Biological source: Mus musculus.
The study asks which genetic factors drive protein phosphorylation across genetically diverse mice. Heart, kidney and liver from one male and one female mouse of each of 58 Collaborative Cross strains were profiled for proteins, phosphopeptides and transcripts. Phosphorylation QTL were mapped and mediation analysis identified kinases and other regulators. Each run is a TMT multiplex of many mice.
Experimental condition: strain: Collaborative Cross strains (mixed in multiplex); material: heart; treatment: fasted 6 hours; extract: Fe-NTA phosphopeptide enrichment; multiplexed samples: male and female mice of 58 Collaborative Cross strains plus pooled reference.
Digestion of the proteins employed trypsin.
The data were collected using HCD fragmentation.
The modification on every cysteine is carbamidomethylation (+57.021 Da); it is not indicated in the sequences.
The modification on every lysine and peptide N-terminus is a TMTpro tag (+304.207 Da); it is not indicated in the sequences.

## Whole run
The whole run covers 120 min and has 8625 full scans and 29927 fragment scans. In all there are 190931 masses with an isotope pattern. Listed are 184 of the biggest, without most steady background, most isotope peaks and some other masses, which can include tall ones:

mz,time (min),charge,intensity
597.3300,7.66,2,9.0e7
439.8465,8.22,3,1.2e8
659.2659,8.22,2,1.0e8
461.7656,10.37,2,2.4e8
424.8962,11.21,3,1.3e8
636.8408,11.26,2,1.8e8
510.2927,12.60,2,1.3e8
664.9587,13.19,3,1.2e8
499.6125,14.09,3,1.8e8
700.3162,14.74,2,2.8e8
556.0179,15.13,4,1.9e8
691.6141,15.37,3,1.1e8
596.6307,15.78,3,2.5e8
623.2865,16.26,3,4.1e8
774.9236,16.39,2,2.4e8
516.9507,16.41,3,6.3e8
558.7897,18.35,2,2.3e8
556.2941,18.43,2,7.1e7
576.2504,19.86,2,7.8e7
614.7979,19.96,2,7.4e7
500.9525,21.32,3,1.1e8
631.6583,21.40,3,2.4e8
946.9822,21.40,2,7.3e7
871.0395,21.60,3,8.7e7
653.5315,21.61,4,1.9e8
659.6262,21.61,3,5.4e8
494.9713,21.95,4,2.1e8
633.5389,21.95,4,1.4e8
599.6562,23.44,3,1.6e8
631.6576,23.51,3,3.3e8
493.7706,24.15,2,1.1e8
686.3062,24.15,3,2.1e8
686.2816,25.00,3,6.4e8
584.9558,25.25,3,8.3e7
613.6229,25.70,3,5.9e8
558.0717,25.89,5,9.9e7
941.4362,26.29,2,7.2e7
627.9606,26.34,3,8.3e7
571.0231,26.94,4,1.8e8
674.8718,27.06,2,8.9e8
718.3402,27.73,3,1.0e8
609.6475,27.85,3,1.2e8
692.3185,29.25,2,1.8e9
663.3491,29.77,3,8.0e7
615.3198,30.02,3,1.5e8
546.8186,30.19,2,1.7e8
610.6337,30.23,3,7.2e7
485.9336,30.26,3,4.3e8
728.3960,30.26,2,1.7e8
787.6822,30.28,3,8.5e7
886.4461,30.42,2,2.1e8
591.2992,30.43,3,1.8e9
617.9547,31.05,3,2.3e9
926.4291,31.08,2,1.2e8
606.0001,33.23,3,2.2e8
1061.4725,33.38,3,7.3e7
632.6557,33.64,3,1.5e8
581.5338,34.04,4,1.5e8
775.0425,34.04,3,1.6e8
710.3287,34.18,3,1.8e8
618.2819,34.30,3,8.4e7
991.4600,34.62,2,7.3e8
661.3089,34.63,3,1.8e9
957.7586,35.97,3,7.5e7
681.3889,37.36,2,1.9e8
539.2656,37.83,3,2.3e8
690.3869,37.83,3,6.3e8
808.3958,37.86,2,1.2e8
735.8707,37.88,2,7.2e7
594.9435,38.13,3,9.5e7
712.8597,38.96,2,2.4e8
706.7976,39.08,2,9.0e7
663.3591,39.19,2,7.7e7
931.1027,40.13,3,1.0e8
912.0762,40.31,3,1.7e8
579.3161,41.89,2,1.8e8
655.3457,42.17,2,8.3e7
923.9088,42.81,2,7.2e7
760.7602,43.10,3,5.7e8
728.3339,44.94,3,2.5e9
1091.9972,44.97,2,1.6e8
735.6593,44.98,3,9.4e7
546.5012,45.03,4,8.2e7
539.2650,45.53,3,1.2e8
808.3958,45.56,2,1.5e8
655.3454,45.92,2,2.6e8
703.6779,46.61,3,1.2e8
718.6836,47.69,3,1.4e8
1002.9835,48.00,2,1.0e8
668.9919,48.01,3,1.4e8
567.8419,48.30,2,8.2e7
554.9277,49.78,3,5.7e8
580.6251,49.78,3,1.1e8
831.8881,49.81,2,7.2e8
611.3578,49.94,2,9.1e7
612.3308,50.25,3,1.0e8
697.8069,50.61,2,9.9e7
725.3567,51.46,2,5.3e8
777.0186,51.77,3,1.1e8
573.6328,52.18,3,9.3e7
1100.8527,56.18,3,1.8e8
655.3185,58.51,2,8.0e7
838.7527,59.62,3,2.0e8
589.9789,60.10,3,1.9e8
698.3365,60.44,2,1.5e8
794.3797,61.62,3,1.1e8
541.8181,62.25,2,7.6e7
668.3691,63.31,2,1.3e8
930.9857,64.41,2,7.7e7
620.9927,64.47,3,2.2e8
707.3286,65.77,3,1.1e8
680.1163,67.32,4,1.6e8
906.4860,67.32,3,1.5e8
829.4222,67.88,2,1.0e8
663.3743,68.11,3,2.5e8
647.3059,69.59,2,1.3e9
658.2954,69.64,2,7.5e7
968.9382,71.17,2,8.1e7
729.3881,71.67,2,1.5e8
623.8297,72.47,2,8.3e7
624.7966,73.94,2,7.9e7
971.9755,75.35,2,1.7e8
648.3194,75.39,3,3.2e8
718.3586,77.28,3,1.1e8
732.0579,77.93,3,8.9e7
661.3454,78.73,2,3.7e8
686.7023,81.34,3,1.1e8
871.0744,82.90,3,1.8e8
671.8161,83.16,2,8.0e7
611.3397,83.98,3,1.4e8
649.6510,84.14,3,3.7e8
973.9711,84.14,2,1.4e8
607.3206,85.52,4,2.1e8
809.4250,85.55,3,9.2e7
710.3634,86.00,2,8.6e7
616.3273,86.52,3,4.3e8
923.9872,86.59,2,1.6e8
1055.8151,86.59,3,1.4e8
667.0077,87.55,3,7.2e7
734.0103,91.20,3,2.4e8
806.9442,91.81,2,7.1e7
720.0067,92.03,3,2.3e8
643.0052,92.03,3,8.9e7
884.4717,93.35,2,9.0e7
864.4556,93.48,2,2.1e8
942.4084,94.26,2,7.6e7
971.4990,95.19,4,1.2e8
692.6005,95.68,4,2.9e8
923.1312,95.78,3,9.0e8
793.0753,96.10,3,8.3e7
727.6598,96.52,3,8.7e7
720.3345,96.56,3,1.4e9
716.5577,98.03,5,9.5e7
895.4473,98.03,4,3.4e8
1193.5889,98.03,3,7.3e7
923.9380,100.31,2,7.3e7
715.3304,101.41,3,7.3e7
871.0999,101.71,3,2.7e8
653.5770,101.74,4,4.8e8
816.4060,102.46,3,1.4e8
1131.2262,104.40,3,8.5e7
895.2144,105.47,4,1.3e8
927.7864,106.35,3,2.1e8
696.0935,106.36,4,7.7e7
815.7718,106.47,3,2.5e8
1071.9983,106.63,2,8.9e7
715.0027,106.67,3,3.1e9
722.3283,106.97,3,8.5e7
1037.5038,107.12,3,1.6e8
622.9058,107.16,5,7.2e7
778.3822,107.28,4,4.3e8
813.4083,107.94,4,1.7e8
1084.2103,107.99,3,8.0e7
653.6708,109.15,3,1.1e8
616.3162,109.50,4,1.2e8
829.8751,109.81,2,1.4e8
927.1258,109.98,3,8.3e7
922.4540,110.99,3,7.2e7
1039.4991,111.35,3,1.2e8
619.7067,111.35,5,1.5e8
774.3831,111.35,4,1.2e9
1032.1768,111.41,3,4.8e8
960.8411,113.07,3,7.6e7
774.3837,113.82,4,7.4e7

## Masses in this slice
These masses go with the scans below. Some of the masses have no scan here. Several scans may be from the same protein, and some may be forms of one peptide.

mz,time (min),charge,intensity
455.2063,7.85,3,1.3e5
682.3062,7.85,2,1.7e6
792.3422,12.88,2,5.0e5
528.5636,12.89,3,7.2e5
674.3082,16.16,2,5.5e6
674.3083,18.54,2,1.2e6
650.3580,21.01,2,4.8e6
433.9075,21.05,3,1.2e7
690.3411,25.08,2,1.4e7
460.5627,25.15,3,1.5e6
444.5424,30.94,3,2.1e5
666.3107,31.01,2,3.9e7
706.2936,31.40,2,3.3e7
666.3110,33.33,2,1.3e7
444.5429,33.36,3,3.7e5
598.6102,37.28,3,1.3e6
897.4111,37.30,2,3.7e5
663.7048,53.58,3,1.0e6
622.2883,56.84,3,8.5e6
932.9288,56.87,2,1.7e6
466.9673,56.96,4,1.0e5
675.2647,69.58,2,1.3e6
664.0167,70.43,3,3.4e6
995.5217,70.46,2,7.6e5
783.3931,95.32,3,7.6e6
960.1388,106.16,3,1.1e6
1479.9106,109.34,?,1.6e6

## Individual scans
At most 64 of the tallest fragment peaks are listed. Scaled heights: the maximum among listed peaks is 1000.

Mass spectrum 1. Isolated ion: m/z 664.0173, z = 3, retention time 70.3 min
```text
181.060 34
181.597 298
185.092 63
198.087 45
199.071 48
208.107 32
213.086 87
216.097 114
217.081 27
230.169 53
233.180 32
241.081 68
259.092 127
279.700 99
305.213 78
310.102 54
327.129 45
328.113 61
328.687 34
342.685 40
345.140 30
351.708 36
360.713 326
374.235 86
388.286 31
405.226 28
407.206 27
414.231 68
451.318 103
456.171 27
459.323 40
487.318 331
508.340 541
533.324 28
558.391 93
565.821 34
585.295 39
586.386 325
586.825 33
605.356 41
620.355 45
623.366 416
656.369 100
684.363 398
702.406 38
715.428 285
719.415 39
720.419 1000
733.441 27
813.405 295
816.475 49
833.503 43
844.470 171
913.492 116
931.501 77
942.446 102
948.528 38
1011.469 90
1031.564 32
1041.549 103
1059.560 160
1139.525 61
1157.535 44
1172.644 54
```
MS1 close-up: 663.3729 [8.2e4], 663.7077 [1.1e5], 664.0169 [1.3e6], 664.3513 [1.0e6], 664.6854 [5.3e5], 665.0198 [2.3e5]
Matched peaks:
| m/z | ion |
|---|---|
| 185.092 | internal-PD-CO |
| 198.087 | internal-SQ-H2O |
| 199.071 | internal-ES-H2O |
| 213.086 | internal-PD |
| 216.097 | internal-SQ |
| 217.081 | internal-ES |
| 241.081 | internal-EE-H2O |
| 259.092 | internal-EE |
| 305.213 | whole tag |
| 327.129 | internal-ESQ-H2O |
| 345.140 | internal-ESQ |
| 351.708 | y4-H2O^2+ |
| 360.713 | y4^2+ |
| 451.318 | y1 |
| 487.318 | b2-H3PO4 |
| 508.340 | y2 |
| 585.295 | b2 |
| 586.386 | b3-H3PO4 |
| 605.356 | y3-H2O |
| 623.366 | y3 |
| 656.369 | a3 |
| 684.363 | b3 |
| 702.406 | y4-H2O |
| 715.428 | b4-H3PO4 |
| 720.419 | y4 |
| 813.405 | b4 |
| 816.475 | y5-NH3 |
| 833.503 | y5 |
| 844.470 | b5-H3PO4 |
| 931.501 | b6-H3PO4 |
| 942.446 | b5 |
| 1011.469 | b6-H2O |
| 1031.564 | y7-NH3 |
| 1059.560 | b7-H3PO4 |
| 1139.525 | b7-H2O |
| 1157.535 | b7 |
| 1172.644 | b8-H3PO4 |
Peptide call: S(ph)LVEESQLPDGK
Confidence: 0.99
Runners-up: none close

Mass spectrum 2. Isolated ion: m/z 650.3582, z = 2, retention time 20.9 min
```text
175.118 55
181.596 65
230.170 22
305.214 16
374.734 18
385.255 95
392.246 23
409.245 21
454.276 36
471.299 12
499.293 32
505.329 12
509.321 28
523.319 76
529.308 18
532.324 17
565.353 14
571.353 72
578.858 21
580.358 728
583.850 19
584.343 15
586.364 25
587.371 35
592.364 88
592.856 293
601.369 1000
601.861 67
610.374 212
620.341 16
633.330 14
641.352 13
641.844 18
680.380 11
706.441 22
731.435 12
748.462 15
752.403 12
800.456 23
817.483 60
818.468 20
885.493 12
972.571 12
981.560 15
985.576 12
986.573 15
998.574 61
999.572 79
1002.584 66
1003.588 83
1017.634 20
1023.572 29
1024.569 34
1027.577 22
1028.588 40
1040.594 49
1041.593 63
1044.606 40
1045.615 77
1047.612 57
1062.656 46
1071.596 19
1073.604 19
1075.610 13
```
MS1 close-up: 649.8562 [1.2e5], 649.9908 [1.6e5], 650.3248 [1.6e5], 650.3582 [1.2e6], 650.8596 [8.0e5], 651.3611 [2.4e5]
Matched peaks:
| m/z | ion |
|---|---|
| 175.118 | y1 |
| 305.214 | whole tag |
| 374.734 | b4^2+ |
| 385.255 | y3 |
| 392.246 | b1 |
| 409.245 | b5-H3PO4^2+ |
| 454.276 | y4-H3PO4 |
| 505.329 | b2 |
| 592.364 | b3 |
| 601.369 | parent-H3PO4^2+ |
| 610.374 | y5-H3PO4 |
| 641.352 | parent-H2O^2+ |
| 641.844 | parent-NH3^2+ |
| 731.435 | b4-NH3 |
| 748.462 | b4 |
| 817.483 | b5-H3PO4 |
Peptide call: SLSRS(ph)PIR
Confidence: 0.99
Runners-up: none close

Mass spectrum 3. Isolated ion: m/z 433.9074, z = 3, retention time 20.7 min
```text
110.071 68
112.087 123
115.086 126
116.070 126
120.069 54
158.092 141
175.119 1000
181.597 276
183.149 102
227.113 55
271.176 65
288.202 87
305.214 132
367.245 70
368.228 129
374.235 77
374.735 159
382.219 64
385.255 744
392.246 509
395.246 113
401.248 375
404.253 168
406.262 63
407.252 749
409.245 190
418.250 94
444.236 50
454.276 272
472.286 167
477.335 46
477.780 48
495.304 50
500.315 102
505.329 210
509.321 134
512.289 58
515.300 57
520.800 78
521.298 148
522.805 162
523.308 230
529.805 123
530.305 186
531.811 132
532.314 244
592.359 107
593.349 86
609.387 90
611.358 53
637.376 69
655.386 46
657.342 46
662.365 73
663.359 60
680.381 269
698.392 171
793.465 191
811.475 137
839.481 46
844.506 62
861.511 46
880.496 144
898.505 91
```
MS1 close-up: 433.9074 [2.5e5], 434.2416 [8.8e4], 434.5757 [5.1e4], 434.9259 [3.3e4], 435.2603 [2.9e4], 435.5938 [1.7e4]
Same neutral mass as scan 2, at another charge and at about the same time. The peaks in common include scan 2's b1, b2, b3, b4^2+, y1 and y3.
Matched peaks:
| m/z | ion |
|---|---|
| 112.087 | Imm-R-NH3 |
| 158.092 | y1-NH3 |
| 175.119 | y1 |
| 271.176 | y2-NH3 |
| 288.202 | y2 |
| 305.214 | whole tag |
| 367.245 | y3-H2O |
| 368.228 | y3-NH3 |
| 374.735 | b4^2+ |
| 385.255 | y3 |
| 392.246 | b1 |
| 401.248 | parent-H3PO4^3+ |
| 409.245 | b5-H3PO4^2+ |
| 454.276 | y4-H3PO4 |
| 477.335 | a2 |
| 505.329 | b2 |
| 592.359 | b3 |
Peptide call: SLSRS(ph)PIR
Confidence: 0.95
Runners-up: none close

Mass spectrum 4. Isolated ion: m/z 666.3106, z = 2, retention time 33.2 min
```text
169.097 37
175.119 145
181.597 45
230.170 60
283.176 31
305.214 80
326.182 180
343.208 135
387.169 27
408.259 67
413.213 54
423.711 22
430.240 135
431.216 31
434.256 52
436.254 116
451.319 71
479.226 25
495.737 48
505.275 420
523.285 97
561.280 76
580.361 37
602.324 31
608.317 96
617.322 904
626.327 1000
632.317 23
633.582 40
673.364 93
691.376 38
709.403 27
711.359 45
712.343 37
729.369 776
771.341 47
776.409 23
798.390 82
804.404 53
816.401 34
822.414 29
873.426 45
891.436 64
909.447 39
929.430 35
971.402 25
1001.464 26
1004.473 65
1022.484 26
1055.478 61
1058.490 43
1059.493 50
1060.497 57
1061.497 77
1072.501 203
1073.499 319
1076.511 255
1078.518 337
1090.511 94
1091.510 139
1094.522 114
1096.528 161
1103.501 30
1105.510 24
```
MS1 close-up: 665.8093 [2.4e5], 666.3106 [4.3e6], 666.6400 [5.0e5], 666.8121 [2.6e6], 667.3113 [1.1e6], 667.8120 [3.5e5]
Matched peaks:
| m/z | ion |
|---|---|
| 169.097 | internal-PA |
| 175.119 | y1 |
| 305.214 | whole tag |
| 326.182 | y3-NH3 |
| 343.208 | y3 |
| 387.169 | internal-PAMS |
| 408.259 | a1 |
| 413.213 | y4-NH3 |
| 430.240 | y4 |
| 436.254 | b1 |
| 505.275 | b2-H3PO4 |
| 561.280 | y5 |
| 602.324 | b3-H3PO4 |
| 617.322 | parent-H3PO4^2+ |
| 632.317 | y6 |
| 673.364 | b4-H3PO4 |
| 711.359 | y7-H2O |
| 712.343 | y7-NH3 |
| 729.369 | y7 |
| 771.341 | b4 |
| 798.390 | y8-H3PO4 |
| 804.404 | b5-H3PO4 |
| 891.436 | b6-H3PO4 |
| 971.402 | b6-H2O |
Peptide call: MS(ph)PAMSPAR
Confidence: 0.99
Runners-up: none close

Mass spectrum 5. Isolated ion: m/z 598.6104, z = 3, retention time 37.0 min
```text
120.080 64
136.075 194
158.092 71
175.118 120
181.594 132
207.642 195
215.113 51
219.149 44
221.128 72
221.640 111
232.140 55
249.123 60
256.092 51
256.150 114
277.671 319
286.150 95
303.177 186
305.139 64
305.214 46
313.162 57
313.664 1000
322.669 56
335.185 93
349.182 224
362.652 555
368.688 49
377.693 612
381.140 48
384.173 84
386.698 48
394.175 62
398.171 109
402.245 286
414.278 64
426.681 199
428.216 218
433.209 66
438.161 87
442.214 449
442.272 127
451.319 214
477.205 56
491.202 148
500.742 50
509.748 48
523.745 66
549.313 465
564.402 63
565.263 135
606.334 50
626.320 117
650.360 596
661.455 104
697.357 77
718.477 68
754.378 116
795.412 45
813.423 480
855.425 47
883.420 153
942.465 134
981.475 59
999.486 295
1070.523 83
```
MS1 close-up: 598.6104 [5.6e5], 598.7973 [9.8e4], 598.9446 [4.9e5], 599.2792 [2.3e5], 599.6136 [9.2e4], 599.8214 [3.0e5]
Matched peaks:
| m/z | ion |
|---|---|
| 120.080 | Imm-F |
| 136.075 | Imm-Y |
| 158.092 | y1-NH3 |
| 175.118 | y1 |
| 215.113 | y2-NH3 |
| 221.128 | internal-TF-CO |
| 221.640 | b1^2+ |
| 232.140 | y2 |
| 249.123 | internal-TF |
| 256.150 | b2-H3PO4^2+ |
| 286.150 | y3-NH3 |
| 303.177 | y3 |
| 305.139 | b2^2+ |
| 305.214 | whole tag |
| 313.664 | b3-H3PO4^2+ |
| 349.182 | b4-H3PO4^2+ |
| 362.652 | b3^2+ |
| 377.693 | b5-H3PO4^2+ |
| 398.171 | b4^2+ |
| 402.245 | y4 |
| 414.278 | a1 |
| 426.681 | b5^2+ |
| 442.214 | b6-H3PO4^2+ |
| 442.272 | b1 |
| 491.202 | b6^2+ |
| 523.745 | b7-H3PO4^2+ |
| 549.313 | y5 |
| 626.320 | b3-H3PO4 |
| 650.360 | y6 |
| 697.357 | b4-H3PO4 |
| 754.378 | b5-H3PO4 |
| 795.412 | y7-H2O |
| 813.423 | y7 |
| 883.420 | b6-H3PO4 |
| 942.465 | y8 |
| 981.475 | y9-H2O |
| 999.486 | y9 |
| 1070.523 | y10 |
Peptide call: HS(ph)DAGEYTFVAGR
Confidence: 0.99
Runners-up: none close

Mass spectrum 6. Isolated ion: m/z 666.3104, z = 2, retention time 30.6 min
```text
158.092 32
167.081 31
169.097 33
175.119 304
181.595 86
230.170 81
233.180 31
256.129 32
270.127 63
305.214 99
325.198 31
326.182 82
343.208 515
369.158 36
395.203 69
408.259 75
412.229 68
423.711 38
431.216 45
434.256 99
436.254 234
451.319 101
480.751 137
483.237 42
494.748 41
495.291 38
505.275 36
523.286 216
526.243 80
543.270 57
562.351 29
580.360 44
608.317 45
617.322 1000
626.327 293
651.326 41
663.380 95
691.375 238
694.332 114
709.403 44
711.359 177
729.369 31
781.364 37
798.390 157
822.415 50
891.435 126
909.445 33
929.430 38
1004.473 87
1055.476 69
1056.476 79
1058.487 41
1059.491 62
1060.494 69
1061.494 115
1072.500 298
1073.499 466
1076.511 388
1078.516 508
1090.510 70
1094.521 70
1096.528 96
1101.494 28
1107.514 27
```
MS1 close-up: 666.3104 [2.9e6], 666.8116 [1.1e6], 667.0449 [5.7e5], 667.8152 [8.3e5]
Same precursor as scan 4, but 3 min earlier. A modification may sit on another residue here, which would move the fragments between the two sites. The peaks in common include scan 4's b1, y1 and y3.
Matched peaks:
| m/z | ion |
|---|---|
| 158.092 | y1-NH3 |
| 169.097 | internal-PA |
| 175.119 | y1 |
| 256.129 | internal-SPA |
| 305.214 | whole tag |
| 325.198 | y3-H2O |
| 326.182 | y3-NH3 |
| 343.208 | y3 |
| 408.259 | a1 |
| 412.229 | y4-H3PO4 |
| 436.254 | b1 |
| 495.291 | a2 |
| 505.275 | b2-H2O |
| 523.286 | b2 |
| 543.270 | y5-H3PO4 |
| 617.322 | parent-H3PO4^2+ |
| 663.380 | a4 |
| 691.375 | b4 |
| 711.359 | y7-H3PO4 |
| 798.390 | y8-H3PO4 |
| 822.415 | b5 |
| 891.435 | b6-H3PO4 |
Peptide call: MSPAMS(ph)PAR
Confidence: 0.99
Runners-up: none close

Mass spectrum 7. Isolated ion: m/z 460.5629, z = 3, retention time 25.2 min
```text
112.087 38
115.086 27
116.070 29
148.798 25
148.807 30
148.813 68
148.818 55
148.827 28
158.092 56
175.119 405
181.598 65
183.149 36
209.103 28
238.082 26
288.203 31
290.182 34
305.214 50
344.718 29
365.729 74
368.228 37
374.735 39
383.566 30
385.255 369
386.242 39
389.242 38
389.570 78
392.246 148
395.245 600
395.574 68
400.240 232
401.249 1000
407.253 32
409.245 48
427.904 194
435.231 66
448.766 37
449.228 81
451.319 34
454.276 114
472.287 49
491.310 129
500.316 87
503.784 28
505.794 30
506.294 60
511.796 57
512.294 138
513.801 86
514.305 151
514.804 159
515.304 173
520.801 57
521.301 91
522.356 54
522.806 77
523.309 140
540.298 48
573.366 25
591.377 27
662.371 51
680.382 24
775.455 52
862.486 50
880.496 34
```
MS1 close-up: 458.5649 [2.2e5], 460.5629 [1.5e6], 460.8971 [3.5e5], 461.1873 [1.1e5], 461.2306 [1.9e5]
Relative to scan 2, the neutral mass is about 79.97 Da heavier. Recurring here: scan 2's b1, y1 and y3.
Matched peaks:
| m/z | ion |
|---|---|
| 112.087 | Imm-R-NH3 |
| 158.092 | y1-NH3 |
| 175.119 | y1 |
| 288.203 | y2 |
| 305.214 | whole tag |
| 365.729 | b4-H3PO4^2+ |
| 368.228 | y3-NH3 |
| 385.255 | y3 |
| 392.246 | b1 |
| 427.904 | parent-H3PO4^3+ |
| 449.228 | b5-H3PO4^2+ |
| 454.276 | y4-H3PO4 |
Peptide call: SLS(ph)RS(ph)PIR
Confidence: 0.90
Runners-up: S(ph)LSRS(ph)PIR (prob. 0.10)
The site of the modification is ambiguous.

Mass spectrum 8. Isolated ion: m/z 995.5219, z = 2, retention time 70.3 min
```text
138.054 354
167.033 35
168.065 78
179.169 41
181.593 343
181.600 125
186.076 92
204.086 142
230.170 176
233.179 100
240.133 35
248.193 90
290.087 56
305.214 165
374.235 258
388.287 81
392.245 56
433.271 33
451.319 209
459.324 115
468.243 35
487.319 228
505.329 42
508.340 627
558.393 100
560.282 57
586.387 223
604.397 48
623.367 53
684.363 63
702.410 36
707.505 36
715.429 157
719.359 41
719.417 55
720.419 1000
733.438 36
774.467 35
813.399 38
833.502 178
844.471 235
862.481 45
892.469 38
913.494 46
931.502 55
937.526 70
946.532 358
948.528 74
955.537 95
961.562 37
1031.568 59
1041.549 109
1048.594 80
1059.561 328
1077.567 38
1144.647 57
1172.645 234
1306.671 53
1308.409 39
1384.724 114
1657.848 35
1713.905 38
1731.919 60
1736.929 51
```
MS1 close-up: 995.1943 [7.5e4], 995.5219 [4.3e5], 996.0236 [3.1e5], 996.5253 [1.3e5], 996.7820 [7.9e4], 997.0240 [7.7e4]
Same neutral mass as scan 1, in a different charge state and at about the same time. Recurring here: scan 1's b3, b4, y1, y2, y3, y4 and y5.
Matched peaks:
| m/z | ion |
|---|---|
| 305.214 | whole tag |
| 451.319 | y1 |
| 487.319 | b2-H3PO4 |
| 508.340 | y2 |
| 586.387 | b3-H3PO4 |
| 623.367 | y3 |
| 684.363 | b3 |
| 702.410 | y4-H2O |
| 715.429 | b4-H3PO4 |
| 720.419 | y4 |
| 813.399 | b4 |
| 833.502 | y5 |
| 844.471 | b5-H3PO4 |
| 931.502 | b6-H3PO4 |
| 946.532 | parent-H3PO4^2+ |
| 961.562 | y6 |
| 1031.568 | y7-NH3 |
| 1048.594 | y7 |
| 1059.561 | b7-H3PO4 |
| 1172.645 | b8-H3PO4 |
| 1306.671 | y9 |
| 1384.724 | b10-H3PO4 |
Peptide call: S(ph)LVEESQLPDGK
Confidence: 0.99
Runners-up: none close

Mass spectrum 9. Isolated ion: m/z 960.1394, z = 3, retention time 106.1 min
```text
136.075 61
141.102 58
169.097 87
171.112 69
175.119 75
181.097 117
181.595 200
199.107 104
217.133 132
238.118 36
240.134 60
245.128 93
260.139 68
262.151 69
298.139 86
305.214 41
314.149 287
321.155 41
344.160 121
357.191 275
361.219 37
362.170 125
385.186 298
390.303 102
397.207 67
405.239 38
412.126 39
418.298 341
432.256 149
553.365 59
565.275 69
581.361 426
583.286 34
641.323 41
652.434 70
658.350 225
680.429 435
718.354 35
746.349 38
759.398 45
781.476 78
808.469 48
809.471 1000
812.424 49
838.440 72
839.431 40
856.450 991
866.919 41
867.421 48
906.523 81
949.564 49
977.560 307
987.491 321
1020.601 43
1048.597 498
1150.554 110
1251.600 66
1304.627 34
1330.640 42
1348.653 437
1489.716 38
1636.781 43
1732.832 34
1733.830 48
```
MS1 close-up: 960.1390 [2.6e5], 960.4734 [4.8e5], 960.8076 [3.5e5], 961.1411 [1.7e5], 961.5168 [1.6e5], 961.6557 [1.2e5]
Matched peaks:
| m/z | ion |
|---|---|
| 136.075 | Imm-Y |
| 141.102 | internal-PA-CO |
| 169.097 | internal-PA |
| 171.112 | internal-AV |
| 175.119 | y1 |
| 181.097 | internal-PT-H2O |
| 199.107 | internal-PT |
| 217.133 | internal-PF-CO |
| 240.134 | internal-PAA |
| 245.128 | internal-PF |
| 262.151 | y2 |
| 298.139 | internal-EPA |
| 305.214 | whole tag |
| 344.160 | internal-PTY-H2O |
| 361.219 | y3 |
| 362.170 | internal-PTY |
| 390.303 | a1 |
| 397.207 | internal-VEPA |
| 412.126 | internal-PFS(ph) |
| 418.298 | b1 |
| 432.256 | y4 |
| 553.365 | a2 |
| 581.361 | b2 |
| 641.323 | y6-NH3 |
| 652.434 | a3 |
| 658.350 | y6 |
| 680.429 | b3 |
| 759.398 | y7 |
| 781.476 | a4 |
| 809.471 | b4 |
| 838.440 | y8-H2O |
| 839.431 | y8-NH3 |
| 856.450 | y8 |
| 866.919 | y16-H3PO4^2+ |
| 867.421 | y16-H3PO4^2+ M+1 |
| 906.523 | b5 |
| 949.564 | a6 |
| 977.560 | b6 |
| 987.491 | y9 |
| 1020.601 | a7 |
| 1048.597 | b7 |
| 1150.554 | y10 |
| 1251.600 | y11 |
| 1330.640 | y12-H2O |
| 1348.653 | y12 |
| 1732.832 | y16-H3PO4 |
| 1733.830 | y16-H3PO4 M+1 |
Peptide call: LYVEPAAPFS(ph)APTYMPTPEAVSR
Confidence: 0.99
Runners-up: none close

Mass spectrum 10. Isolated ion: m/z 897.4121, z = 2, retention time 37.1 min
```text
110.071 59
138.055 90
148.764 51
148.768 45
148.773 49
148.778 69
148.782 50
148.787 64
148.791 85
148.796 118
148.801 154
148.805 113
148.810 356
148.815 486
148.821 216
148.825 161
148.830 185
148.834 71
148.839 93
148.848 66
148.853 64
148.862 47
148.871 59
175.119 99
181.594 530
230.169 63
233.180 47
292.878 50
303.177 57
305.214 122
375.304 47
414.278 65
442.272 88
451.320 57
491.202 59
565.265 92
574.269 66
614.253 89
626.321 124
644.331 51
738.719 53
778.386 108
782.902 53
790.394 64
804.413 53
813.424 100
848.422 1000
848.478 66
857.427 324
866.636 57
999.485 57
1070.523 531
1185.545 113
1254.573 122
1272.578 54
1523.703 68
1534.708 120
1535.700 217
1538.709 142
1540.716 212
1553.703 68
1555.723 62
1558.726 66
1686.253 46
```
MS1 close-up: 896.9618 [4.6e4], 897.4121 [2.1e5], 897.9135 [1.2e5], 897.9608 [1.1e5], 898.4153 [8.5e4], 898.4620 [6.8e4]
The same neutral mass as scan 5, in a different charge state and at about the same time. Recurring here: scan 5's b1, b6^2+, y1, y3, y7, y9 and y10.
Matched peaks:
| m/z | ion |
|---|---|
| 110.071 | Imm-H |
| 175.119 | y1 |
| 303.177 | y3 |
| 305.214 | whole tag |
| 414.278 | a1 |
| 442.272 | b1 |
| 491.202 | b6^2+ |
| 574.269 | b8-H3PO4^2+ |
| 614.253 | b8-H2O^2+ |
| 626.321 | b3-H3PO4 |
| 813.424 | y7 |
| 848.422 | parent-H3PO4^2+ |
| 999.485 | y9 |
| 1070.523 | y10 |
| 1185.545 | y11 |
| 1254.573 | y12-H3PO4 |
Peptide call: HS(ph)DAGEYTFVAGR
Confidence: 0.99
Runners-up: none close

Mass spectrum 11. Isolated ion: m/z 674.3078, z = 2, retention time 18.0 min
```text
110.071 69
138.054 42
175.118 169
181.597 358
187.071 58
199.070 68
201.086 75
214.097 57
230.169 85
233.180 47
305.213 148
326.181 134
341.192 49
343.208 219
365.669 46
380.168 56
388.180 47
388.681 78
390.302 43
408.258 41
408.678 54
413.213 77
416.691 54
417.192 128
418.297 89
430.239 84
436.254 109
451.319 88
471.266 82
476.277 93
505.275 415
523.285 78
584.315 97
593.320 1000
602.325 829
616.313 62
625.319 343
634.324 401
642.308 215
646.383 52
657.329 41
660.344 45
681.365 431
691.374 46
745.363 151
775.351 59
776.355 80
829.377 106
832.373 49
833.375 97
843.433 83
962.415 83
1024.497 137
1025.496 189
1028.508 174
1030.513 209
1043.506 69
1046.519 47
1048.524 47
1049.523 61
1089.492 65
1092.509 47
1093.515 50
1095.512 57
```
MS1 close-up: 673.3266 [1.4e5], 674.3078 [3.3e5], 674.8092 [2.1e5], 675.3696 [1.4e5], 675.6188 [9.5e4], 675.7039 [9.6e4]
Relative to scan 4, this peptide measures about 15.99 Da heavier. Recurring here: that scan's b1, y1, y3 and y4. Shifted by that mass: scan 4's y7 to 745.363.
Matched peaks:
| m/z | ion |
|---|---|
| 175.118 | y1 |
| 305.213 | whole tag |
| 326.181 | y3-NH3 |
| 343.208 | y3 |
| 408.258 | a1 |
| 413.213 | y4-NH3 |
| 430.239 | y4 |
| 436.254 | b1 |
| 505.275 | b2-H3PO4 |
| 584.315 | y6-CH4SO |
| 602.325 | b3-H3PO4 |
| 625.319 | parent-H3PO4^2+ |
| 642.308 | parent-CH4SO^2+ |
| 681.365 | y7-CH4SO |
| 745.363 | y7 |
Peptide call: MS(ph)PAM(ox)SPAR
Confidence: 0.98
Runners-up: none close

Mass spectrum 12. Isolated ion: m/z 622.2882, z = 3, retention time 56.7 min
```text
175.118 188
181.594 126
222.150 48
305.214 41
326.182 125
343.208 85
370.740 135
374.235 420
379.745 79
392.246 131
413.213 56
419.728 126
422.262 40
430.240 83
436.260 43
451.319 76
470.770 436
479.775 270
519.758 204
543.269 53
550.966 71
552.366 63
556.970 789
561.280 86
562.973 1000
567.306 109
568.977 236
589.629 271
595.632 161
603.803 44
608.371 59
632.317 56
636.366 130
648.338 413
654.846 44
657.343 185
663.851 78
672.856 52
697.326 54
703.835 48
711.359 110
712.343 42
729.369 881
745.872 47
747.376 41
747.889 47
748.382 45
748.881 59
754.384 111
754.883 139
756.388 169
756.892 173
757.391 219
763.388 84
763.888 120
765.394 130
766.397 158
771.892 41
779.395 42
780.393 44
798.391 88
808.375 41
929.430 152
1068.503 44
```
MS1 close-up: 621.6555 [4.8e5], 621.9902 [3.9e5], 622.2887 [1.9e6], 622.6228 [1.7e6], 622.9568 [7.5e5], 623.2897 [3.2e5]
Compared with scan 4, the neutral mass is about 533.24 Da heavier. The peaks in common include that scan's y1, y3, y4, y5, y6 and y7.
Matched peaks:
| m/z | ion |
|---|---|
| 175.118 | y1 |
| 305.214 | whole tag |
| 326.182 | y3-NH3 |
| 343.208 | y3 |
| 370.740 | b4-H3PO4^2+ |
| 413.213 | y4-NH3 |
| 419.728 | b4^2+ |
| 430.240 | y4 |
| 436.260 | b5-H3PO4^2+ |
| 519.758 | b6-H3PO4^2+ |
| 543.269 | y5-H2O |
| 561.280 | y5 |
| 589.629 | parent-H3PO4^3+ |
| 603.803 | b8-H3PO4^2+ |
| 632.317 | y6 |
| 648.338 | y12-H3PO4^2+ |
| 697.326 | y12^2+ |
| 711.359 | y7-H2O |
| 712.343 | y7-NH3 |
| 729.369 | y7 |
| 798.391 | y8-H3PO4 |
| 929.430 | y9-H3PO4 |
Peptide call: S(ph)PIRMS(ph)PAMSPAR
Confidence: 0.99
Runners-up: none close

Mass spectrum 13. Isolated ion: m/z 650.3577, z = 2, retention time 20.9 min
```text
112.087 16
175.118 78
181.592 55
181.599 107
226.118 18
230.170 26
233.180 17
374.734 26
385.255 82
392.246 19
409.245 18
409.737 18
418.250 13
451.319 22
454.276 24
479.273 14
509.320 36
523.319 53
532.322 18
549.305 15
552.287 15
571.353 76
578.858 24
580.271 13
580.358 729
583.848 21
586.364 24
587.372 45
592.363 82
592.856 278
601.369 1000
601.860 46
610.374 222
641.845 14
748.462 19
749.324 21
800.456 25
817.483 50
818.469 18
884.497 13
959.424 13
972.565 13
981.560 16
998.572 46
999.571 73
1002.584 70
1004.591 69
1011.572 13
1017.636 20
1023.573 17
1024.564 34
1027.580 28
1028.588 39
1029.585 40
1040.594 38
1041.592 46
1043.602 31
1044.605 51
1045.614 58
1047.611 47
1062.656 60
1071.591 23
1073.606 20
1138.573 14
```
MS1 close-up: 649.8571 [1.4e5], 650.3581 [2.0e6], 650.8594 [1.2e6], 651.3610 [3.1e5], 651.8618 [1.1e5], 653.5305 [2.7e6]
The same neutral mass as scan 3, at another charge and at about the same time. Recurring here: that scan's b1, b3, b4^2+, y1 and y3.
Matched peaks:
| m/z | ion |
|---|---|
| 112.087 | Imm-R-NH3 |
| 175.118 | y1 |
| 374.734 | b4^2+ |
| 385.255 | y3 |
| 392.246 | b1 |
| 409.245 | b5-H3PO4^2+ |
| 454.276 | y4-H3PO4 |
| 592.363 | b3 |
| 601.369 | parent-H3PO4^2+ |
| 610.374 | y5-H3PO4 |
| 641.845 | parent-NH3^2+ |
| 748.462 | b4 |
| 817.483 | b5-H3PO4 |
Peptide call: SLSRS(ph)PIR
Confidence: 0.98
Runners-up: none close

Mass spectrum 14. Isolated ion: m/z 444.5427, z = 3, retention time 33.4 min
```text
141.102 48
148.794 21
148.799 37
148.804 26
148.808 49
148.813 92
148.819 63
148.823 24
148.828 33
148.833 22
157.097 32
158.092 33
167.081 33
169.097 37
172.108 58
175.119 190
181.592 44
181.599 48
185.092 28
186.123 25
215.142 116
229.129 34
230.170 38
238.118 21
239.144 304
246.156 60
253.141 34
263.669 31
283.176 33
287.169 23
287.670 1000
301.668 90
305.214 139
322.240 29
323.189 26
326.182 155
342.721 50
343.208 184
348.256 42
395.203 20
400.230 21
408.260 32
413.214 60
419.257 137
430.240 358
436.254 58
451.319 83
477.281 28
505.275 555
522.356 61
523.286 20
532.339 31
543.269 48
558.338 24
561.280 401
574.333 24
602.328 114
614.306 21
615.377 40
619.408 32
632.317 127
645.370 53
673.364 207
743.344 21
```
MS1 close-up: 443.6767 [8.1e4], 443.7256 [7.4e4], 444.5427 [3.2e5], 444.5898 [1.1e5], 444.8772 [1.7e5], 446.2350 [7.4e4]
The same neutral mass as scan 6, in a different charge state, but 3 min later. A modification may sit on another residue here, which would move the fragments between the two sites. The peaks in common include scan 6's b1, y1 and y3.
Matched peaks:
| m/z | ion |
|---|---|
| 141.102 | internal-PA-CO |
| 157.097 | internal-SP-CO |
| 158.092 | y1-NH3 |
| 167.081 | internal-SP-H2O |
| 169.097 | internal-PA |
| 172.108 | y3^2+ |
| 175.119 | y1 |
| 185.092 | internal-SP |
| 229.129 | y2-NH3 |
| 246.156 | y2 |
| 305.214 | whole tag |
| 326.182 | y3-NH3 |
| 343.208 | y3 |
| 408.260 | a1 |
| 413.214 | y4-NH3 |
| 430.240 | y4 |
| 436.254 | b1 |
| 505.275 | b2-H3PO4 |
| 543.269 | y5-H2O |
| 561.280 | y5 |
| 602.328 | b3-H3PO4 |
| 614.306 | y6-H2O |
| 632.317 | y6 |
| 673.364 | b4-H3PO4 |
Peptide call: MS(ph)PAMSPAR
Confidence: 0.99
Runners-up: none close

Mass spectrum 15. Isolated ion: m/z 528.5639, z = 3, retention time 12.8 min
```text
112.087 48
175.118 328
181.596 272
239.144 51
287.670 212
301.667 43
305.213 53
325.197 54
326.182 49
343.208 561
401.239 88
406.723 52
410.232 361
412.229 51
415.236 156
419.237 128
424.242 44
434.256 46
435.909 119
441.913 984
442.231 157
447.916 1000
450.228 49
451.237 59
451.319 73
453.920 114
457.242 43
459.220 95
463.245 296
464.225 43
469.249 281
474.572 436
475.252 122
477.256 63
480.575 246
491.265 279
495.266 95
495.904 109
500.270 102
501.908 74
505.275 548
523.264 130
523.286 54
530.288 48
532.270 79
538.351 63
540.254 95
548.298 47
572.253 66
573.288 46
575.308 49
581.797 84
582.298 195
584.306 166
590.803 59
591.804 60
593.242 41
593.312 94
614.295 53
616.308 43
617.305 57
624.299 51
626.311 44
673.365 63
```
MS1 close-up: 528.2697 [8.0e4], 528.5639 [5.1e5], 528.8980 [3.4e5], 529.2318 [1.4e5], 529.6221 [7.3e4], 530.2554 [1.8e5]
Matched peaks:
| m/z | ion |
|---|---|
| 112.087 | Imm-R-NH3 |
| 175.118 | y1 |
| 305.213 | whole tag |
| 325.197 | y3-H2O |
| 326.182 | y3-NH3 |
| 343.208 | y3 |
| 412.229 | y4-H3PO4 |
| 415.236 | b5-H3PO4^2+ |
| 442.231 | y8-H3PO4^2+ |
| 464.225 | b5^2+ |
| 495.904 | parent-H3PO4^3+ |
| 505.275 | b2-H3PO4 |
| 572.253 | b7-H3PO4^2+ |
| 593.242 | y5-CH4SO |
| 673.365 | b4-H3PO4 |
Peptide call: MS(ph)PARM(ox)S(ph)PAR
Confidence: 0.99
Runners-up: none close

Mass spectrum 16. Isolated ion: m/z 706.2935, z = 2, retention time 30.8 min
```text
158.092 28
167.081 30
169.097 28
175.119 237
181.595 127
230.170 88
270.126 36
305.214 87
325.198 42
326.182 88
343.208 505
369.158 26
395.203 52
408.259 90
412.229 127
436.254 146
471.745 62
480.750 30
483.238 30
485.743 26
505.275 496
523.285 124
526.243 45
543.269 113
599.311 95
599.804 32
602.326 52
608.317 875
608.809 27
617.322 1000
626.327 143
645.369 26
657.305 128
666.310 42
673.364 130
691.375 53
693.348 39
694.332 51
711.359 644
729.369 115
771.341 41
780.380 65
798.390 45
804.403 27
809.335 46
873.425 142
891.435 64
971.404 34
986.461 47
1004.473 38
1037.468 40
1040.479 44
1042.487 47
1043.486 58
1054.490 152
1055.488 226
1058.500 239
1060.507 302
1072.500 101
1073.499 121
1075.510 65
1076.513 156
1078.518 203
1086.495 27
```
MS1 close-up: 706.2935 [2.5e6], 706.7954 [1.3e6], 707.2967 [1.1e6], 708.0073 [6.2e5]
Relative to scan 4, the neutral mass is about 79.97 Da heavier. Shared peaks include that scan's b1, b4, y1 and y3. Moved by the same mass: that scan's y7 to 809.335.
Matched peaks:
| m/z | ion |
|---|---|
| 158.092 | y1-NH3 |
| 175.119 | y1 |
| 305.214 | whole tag |
| 325.198 | y3-H2O |
| 326.182 | y3-NH3 |
| 343.208 | y3 |
| 408.259 | a1 |
| 412.229 | y4-H3PO4 |
| 436.254 | b1 |
| 505.275 | b2-H3PO4 |
| 543.269 | y5-H3PO4 |
| 602.326 | b3-H3PO4 |
| 657.305 | parent-H3PO4^2+ |
| 673.364 | b4-H3PO4 |
| 711.359 | y7-H3PO4 |
| 771.341 | b4 |
| 804.403 | b5-H3PO4 |
| 809.335 | y7 |
| 971.404 | b6-H3PO4 |
Peptide call: MS(ph)PAMS(ph)PAR
Confidence: 0.99
Runners-up: none close

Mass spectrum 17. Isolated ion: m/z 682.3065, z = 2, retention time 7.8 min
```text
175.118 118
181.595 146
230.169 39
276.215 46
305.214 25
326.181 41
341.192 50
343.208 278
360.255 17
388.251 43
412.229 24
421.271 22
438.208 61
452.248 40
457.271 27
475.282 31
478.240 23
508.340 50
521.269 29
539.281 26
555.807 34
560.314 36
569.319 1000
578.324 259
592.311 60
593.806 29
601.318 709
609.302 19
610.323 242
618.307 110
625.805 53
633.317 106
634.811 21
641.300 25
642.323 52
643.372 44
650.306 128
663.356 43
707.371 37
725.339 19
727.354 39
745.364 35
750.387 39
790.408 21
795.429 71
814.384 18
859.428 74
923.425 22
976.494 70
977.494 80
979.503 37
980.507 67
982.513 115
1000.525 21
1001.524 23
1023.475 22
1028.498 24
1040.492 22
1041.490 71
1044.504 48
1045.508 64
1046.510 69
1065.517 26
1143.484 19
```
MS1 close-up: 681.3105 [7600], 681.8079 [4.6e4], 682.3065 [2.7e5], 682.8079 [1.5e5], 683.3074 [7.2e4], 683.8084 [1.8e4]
Relative to scan 11, the neutral mass is about 16.00 Da heavier. The peaks in common include that scan's y1 and y3. Shifted by that mass: that scan's b1 to 452.248.
Matched peaks:
| m/z | ion |
|---|---|
| 175.118 | y1 |
| 305.214 | whole tag |
| 326.181 | y3-NH3 |
| 343.208 | y3 |
| 412.229 | y4-H3PO4 |
| 452.248 | b1 |
| 475.282 | b2-CH4SO |
| 521.269 | b2-H2O |
| 539.281 | b2 |
| 633.317 | parent-H3PO4^2+ |
| 643.372 | b4-CH4SO |
| 650.306 | parent-CH4SO^2+ |
| 707.371 | b4 |
| 727.354 | y7-H3PO4 |
| 790.408 | b5-CH4SO |
| 814.384 | y8-H3PO4 |
| 923.425 | b6-H3PO4 |
Peptide call: M(ox)SPAM(ox)S(ph)PAR
Confidence: 0.90
Runners-up: none close

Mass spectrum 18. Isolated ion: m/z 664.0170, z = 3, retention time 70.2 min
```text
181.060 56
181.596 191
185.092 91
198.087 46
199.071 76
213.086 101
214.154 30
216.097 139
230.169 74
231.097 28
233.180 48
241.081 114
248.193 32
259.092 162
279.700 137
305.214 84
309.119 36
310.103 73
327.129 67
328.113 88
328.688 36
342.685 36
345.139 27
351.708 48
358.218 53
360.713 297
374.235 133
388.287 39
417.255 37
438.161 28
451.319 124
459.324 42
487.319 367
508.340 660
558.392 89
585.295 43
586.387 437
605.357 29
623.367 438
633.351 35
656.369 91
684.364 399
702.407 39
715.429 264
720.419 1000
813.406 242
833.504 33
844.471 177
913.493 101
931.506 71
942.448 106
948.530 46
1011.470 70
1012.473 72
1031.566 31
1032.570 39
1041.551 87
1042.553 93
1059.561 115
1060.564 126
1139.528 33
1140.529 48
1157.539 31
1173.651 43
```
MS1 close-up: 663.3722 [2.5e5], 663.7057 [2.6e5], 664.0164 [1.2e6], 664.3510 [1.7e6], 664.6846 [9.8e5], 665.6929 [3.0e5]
Same neutral mass as scan 8, in a different charge state and at about the same time. The peaks in common include scan 8's b3, b4, y1, y2, y3, y4 and y5.
Matched peaks:
| m/z | ion |
|---|---|
| 185.092 | internal-PD-CO |
| 198.087 | internal-SQ-H2O |
| 213.086 | internal-PD |
| 216.097 | internal-SQ |
| 231.097 | internal-EE-CO |
| 241.081 | internal-EE-H2O |
| 259.092 | internal-EE |
| 305.214 | whole tag |
| 327.129 | internal-ESQ-H2O |
| 345.139 | internal-ESQ |
| 351.708 | y4-H2O^2+ |
| 360.713 | y4^2+ |
| 417.255 | y5^2+ |
| 451.319 | y1 |
| 487.319 | b2-H3PO4 |
| 508.340 | y2 |
| 585.295 | b2 |
| 586.387 | b3-H3PO4 |
| 605.357 | y3-H2O |
| 623.367 | y3 |
| 656.369 | a3 |
| 684.364 | b3 |
| 702.407 | y4-H2O |
| 715.429 | b4-H3PO4 |
| 720.419 | y4 |
| 813.406 | b4 |
| 833.504 | y5 |
| 844.471 | b5-H3PO4 |
| 931.506 | b6-H3PO4 |
| 942.448 | b5 |
| 1011.470 | b6-H2O |
| 1012.473 | b6-H2O M+1 |
| 1031.566 | y7-NH3 |
| 1032.570 | y7-NH3 M+1 |
| 1059.561 | b7-H3PO4 |
| 1060.564 | b7-H3PO4 M+1 |
| 1139.528 | b7-H2O |
| 1157.539 | b7 |
Peptide call: S(ph)LVEESQLPDGK
Confidence: 0.99
Runners-up: none close

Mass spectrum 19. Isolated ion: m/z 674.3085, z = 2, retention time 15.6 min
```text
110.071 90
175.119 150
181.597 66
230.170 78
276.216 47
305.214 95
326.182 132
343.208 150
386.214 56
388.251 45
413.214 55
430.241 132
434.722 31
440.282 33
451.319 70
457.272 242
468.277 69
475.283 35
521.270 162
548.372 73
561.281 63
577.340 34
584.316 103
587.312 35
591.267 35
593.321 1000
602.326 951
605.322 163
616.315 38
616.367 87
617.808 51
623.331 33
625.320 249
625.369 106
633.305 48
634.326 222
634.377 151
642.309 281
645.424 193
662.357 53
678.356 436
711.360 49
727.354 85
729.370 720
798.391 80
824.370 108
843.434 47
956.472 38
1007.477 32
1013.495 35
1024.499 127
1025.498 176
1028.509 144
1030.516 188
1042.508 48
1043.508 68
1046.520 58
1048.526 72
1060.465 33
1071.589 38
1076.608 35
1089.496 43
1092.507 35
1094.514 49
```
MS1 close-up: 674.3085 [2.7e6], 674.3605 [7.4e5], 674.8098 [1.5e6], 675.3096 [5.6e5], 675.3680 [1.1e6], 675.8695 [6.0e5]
Same precursor as scan 11, but 2 min earlier. A modification may sit on another residue here, which would move the fragments between the two sites. Shared peaks include scan 11's y1, y3 and y4.
Matched peaks:
| m/z | ion |
|---|---|
| 175.119 | y1 |
| 305.214 | whole tag |
| 326.182 | y3-NH3 |
| 343.208 | y3 |
| 413.214 | y4-NH3 |
| 430.241 | y4 |
| 521.270 | b2-H3PO4 |
| 561.281 | y5 |
| 625.320 | parent-H3PO4^2+ |
| 642.309 | parent-CH4SO^2+ |
| 711.360 | y7-H2O |
| 729.370 | y7 |
| 798.391 | y8-H3PO4 |
Peptide call: M(ox)S(ph)PAMSPAR
Confidence: 0.99
Runners-up: none close

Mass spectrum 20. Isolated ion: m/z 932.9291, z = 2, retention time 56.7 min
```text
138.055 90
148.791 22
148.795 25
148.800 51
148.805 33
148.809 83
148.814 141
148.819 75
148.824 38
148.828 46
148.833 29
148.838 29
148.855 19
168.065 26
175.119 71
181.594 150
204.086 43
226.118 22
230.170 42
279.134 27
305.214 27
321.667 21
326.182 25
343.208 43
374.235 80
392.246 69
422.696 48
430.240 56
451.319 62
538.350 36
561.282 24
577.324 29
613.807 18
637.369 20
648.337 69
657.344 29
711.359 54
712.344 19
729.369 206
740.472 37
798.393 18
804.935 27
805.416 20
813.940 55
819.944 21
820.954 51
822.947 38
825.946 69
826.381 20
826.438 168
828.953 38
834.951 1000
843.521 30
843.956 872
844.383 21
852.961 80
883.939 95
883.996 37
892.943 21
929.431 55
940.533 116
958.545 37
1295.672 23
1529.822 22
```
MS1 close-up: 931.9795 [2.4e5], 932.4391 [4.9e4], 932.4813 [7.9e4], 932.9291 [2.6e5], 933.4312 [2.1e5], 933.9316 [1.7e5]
Same neutral mass as scan 12, in a different charge state and at about the same time. The peaks in common include that scan's y1, y3, y4, y5 and y7.
Matched peaks:
| m/z | ion |
|---|---|
| 175.119 | y1 |
| 305.214 | whole tag |
| 326.182 | y3-NH3 |
| 343.208 | y3 |
| 430.240 | y4 |
| 561.282 | y5 |
| 648.337 | y12-H3PO4^2+ |
| 711.359 | y7-H2O |
| 712.344 | y7-NH3 |
| 729.369 | y7 |
| 740.472 | b4-H3PO4 |
| 798.393 | y8-H3PO4 |
| 883.939 | parent-H3PO4^2+ |
| 929.431 | y9-H3PO4 |
| 1295.672 | y12-H3PO4 |
Peptide call: S(ph)PIRMS(ph)PAMSPAR
Confidence: 0.99
Runners-up: none close

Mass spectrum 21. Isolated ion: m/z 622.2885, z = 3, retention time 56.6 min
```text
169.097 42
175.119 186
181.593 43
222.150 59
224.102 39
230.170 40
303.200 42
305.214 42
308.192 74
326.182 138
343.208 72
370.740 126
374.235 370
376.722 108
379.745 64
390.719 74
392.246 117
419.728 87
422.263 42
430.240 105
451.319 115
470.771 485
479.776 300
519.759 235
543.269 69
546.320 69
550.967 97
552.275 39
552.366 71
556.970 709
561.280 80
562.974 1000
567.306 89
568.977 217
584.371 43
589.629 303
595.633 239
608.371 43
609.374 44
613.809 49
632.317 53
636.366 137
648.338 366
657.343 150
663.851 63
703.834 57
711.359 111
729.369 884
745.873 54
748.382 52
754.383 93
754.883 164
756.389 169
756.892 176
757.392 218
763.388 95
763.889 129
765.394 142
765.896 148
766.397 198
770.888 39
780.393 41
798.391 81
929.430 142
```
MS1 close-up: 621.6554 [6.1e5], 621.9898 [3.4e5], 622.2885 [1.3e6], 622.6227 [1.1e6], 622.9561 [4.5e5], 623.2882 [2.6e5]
Same neutral mass as scan 20, at another charge and at about the same time. Recurring here: scan 20's y1, y3, y4, y5 and y7.
Matched peaks:
| m/z | ion |
|---|---|
| 175.119 | y1 |
| 305.214 | whole tag |
| 326.182 | y3-NH3 |
| 343.208 | y3 |
| 370.740 | b4-H3PO4^2+ |
| 419.728 | b4^2+ |
| 430.240 | y4 |
| 519.759 | b6-H3PO4^2+ |
| 543.269 | y5-H2O |
| 561.280 | y5 |
| 584.371 | b3-H3PO4 |
| 589.629 | parent-H3PO4^3+ |
| 632.317 | y6 |
| 648.338 | y12-H3PO4^2+ |
| 711.359 | y7-H2O |
| 729.369 | y7 |
| 798.391 | y8-H3PO4 |
| 929.430 | y9-H3PO4 |
Peptide call: S(ph)PIRMS(ph)PAMSPAR
Confidence: 0.99
Runners-up: none close

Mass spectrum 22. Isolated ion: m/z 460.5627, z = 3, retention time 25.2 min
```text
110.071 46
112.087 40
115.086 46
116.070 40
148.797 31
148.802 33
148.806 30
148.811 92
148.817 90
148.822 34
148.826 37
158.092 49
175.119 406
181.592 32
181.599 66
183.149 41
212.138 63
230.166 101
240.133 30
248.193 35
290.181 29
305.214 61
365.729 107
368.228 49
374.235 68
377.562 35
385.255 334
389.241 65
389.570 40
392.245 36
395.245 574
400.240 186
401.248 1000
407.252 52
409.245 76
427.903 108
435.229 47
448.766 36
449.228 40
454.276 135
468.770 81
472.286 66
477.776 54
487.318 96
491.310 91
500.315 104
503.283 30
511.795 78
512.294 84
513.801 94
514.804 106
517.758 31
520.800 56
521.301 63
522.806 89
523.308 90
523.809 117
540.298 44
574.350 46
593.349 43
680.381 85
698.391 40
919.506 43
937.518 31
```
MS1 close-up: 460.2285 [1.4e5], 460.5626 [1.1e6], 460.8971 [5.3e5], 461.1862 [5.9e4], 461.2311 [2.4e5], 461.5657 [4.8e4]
Same precursor as scan 7 and at about the same time. Shared peaks include scan 7's b1, y1 and y3.
Matched peaks:
| m/z | ion |
|---|---|
| 112.087 | Imm-R-NH3 |
| 158.092 | y1-NH3 |
| 175.119 | y1 |
| 305.214 | whole tag |
| 365.729 | b4-H3PO4^2+ |
| 368.228 | y3-NH3 |
| 385.255 | y3 |
| 392.245 | b1 |
| 427.903 | parent-H3PO4^3+ |
| 449.228 | b5-H3PO4^2+ |
| 454.276 | y4-H3PO4 |
| 487.318 | b2-H2O |
| 574.350 | b3-H3PO4 |
Peptide call: SLS(ph)RS(ph)PIR
Confidence: 0.70
Runners-up: S(ph)LSRS(ph)PIR (prob. 0.25)
The site of the modification is ambiguous.

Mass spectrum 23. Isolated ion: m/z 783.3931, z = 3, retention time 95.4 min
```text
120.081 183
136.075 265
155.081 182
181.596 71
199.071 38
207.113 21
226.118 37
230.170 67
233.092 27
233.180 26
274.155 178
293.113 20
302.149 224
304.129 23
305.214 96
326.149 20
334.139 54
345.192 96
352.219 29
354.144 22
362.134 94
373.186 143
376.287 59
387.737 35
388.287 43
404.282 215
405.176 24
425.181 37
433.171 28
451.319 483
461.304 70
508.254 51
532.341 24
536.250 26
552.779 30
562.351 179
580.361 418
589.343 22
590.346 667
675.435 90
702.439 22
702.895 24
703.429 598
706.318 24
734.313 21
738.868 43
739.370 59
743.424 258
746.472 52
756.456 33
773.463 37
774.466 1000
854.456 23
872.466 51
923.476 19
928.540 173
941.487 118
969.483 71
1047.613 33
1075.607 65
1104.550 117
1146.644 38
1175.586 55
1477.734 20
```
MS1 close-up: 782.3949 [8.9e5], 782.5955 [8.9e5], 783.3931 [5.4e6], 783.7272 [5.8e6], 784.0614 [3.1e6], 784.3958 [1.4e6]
Matched peaks:
| m/z | ion |
|---|---|
| 120.081 | Imm-F |
| 136.075 | Imm-Y |
| 155.081 | internal-PG |
| 226.118 | internal-APG |
| 293.113 | internal-EY |
| 302.149 | internal-PGF |
| 305.214 | whole tag |
| 373.186 | internal-APGF |
| 376.287 | a1 |
| 404.282 | b1 |
| 451.319 | y1 |
| 461.304 | b2 |
| 536.250 | internal-PGFAY |
| 552.779 | y6-H3PO4^2+ |
| 562.351 | a3 |
| 580.361 | y2 |
| 590.346 | b3 |
| 675.435 | a4 |
| 703.429 | b4 |
| 738.868 | y10-H3PO4^2+ |
| 739.370 | y10-H3PO4^2+ M+1 |
| 743.424 | y3 |
| 746.472 | a5 |
| 756.456 | b5-H2O |
| 774.466 | b5 |
| 854.456 | y4-H2O |
| 872.466 | y4 |
| 928.540 | b7 |
| 941.487 | y5-H3PO4 |
| 1047.613 | a8 |
| 1075.607 | b8 |
| 1104.550 | y6-H3PO4 |
| 1146.644 | b9 |
| 1175.586 | y7-H3PO4 |
Peptide call: VGEIAPGFAYS(ph)EYEK
Confidence: 0.99
Runners-up: none close

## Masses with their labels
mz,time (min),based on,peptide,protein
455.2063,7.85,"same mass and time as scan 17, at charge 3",M(ox)SPAM(ox)S(ph)PAR,Ttn
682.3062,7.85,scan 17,M(ox)SPAM(ox)S(ph)PAR,Ttn
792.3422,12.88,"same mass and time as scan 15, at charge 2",MS(ph)PARM(ox)S(ph)PAR,Ttn
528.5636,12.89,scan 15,MS(ph)PARM(ox)S(ph)PAR,Ttn
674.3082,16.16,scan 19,M(ox)S(ph)PAMSPAR,Ttn
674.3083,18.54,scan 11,MS(ph)PAM(ox)SPAR,Ttn
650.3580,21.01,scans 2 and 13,SLSRS(ph)PIR,Ttn
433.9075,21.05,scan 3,SLSRS(ph)PIR,Ttn
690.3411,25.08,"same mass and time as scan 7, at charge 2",SLS(ph)RS(ph)PIR (site uncertain),Ttn
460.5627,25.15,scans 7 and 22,SLS(ph)RS(ph)PIR (site uncertain),Ttn
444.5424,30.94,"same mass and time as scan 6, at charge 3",MSPAMS(ph)PAR,Ttn
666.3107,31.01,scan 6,MSPAMS(ph)PAR,Ttn
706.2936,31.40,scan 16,MS(ph)PAMS(ph)PAR,Ttn
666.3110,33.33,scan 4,MS(ph)PAMSPAR,Ttn
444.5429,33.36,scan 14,MS(ph)PAMSPAR,Ttn
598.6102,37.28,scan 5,HS(ph)DAGEYTFVAGR,Ttn
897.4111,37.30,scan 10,HS(ph)DAGEYTFVAGR,Ttn
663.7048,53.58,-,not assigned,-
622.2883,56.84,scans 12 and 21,S(ph)PIRMS(ph)PAMSPAR,Ttn
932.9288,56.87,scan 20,S(ph)PIRMS(ph)PAMSPAR,Ttn
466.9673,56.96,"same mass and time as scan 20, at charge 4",S(ph)PIRMS(ph)PAMSPAR,Ttn
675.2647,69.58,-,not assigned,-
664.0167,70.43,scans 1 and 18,S(ph)LVEESQLPDGK,Ttn
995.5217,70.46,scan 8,S(ph)LVEESQLPDGK,Ttn
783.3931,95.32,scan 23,VGEIAPGFAYS(ph)EYEK,Ttn
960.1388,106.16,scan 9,LYVEPAAPFS(ph)APTYMPTPEAVSR,Ttn
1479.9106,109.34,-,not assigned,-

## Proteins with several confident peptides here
- Scans 1, 2, 3, 4, 5, 6, 7, 8, 9, 10, 11, 12, 13, 14, 15, 16, 17, 18, 19, 20, 21, 22 and 23: 8 peptides of Titin (Ttn, A2ASS6). These scans cover residues 1204-1218, 1381-1403, 1411-1432, 1805-1816 and 3218-3230 of its 35213 residues.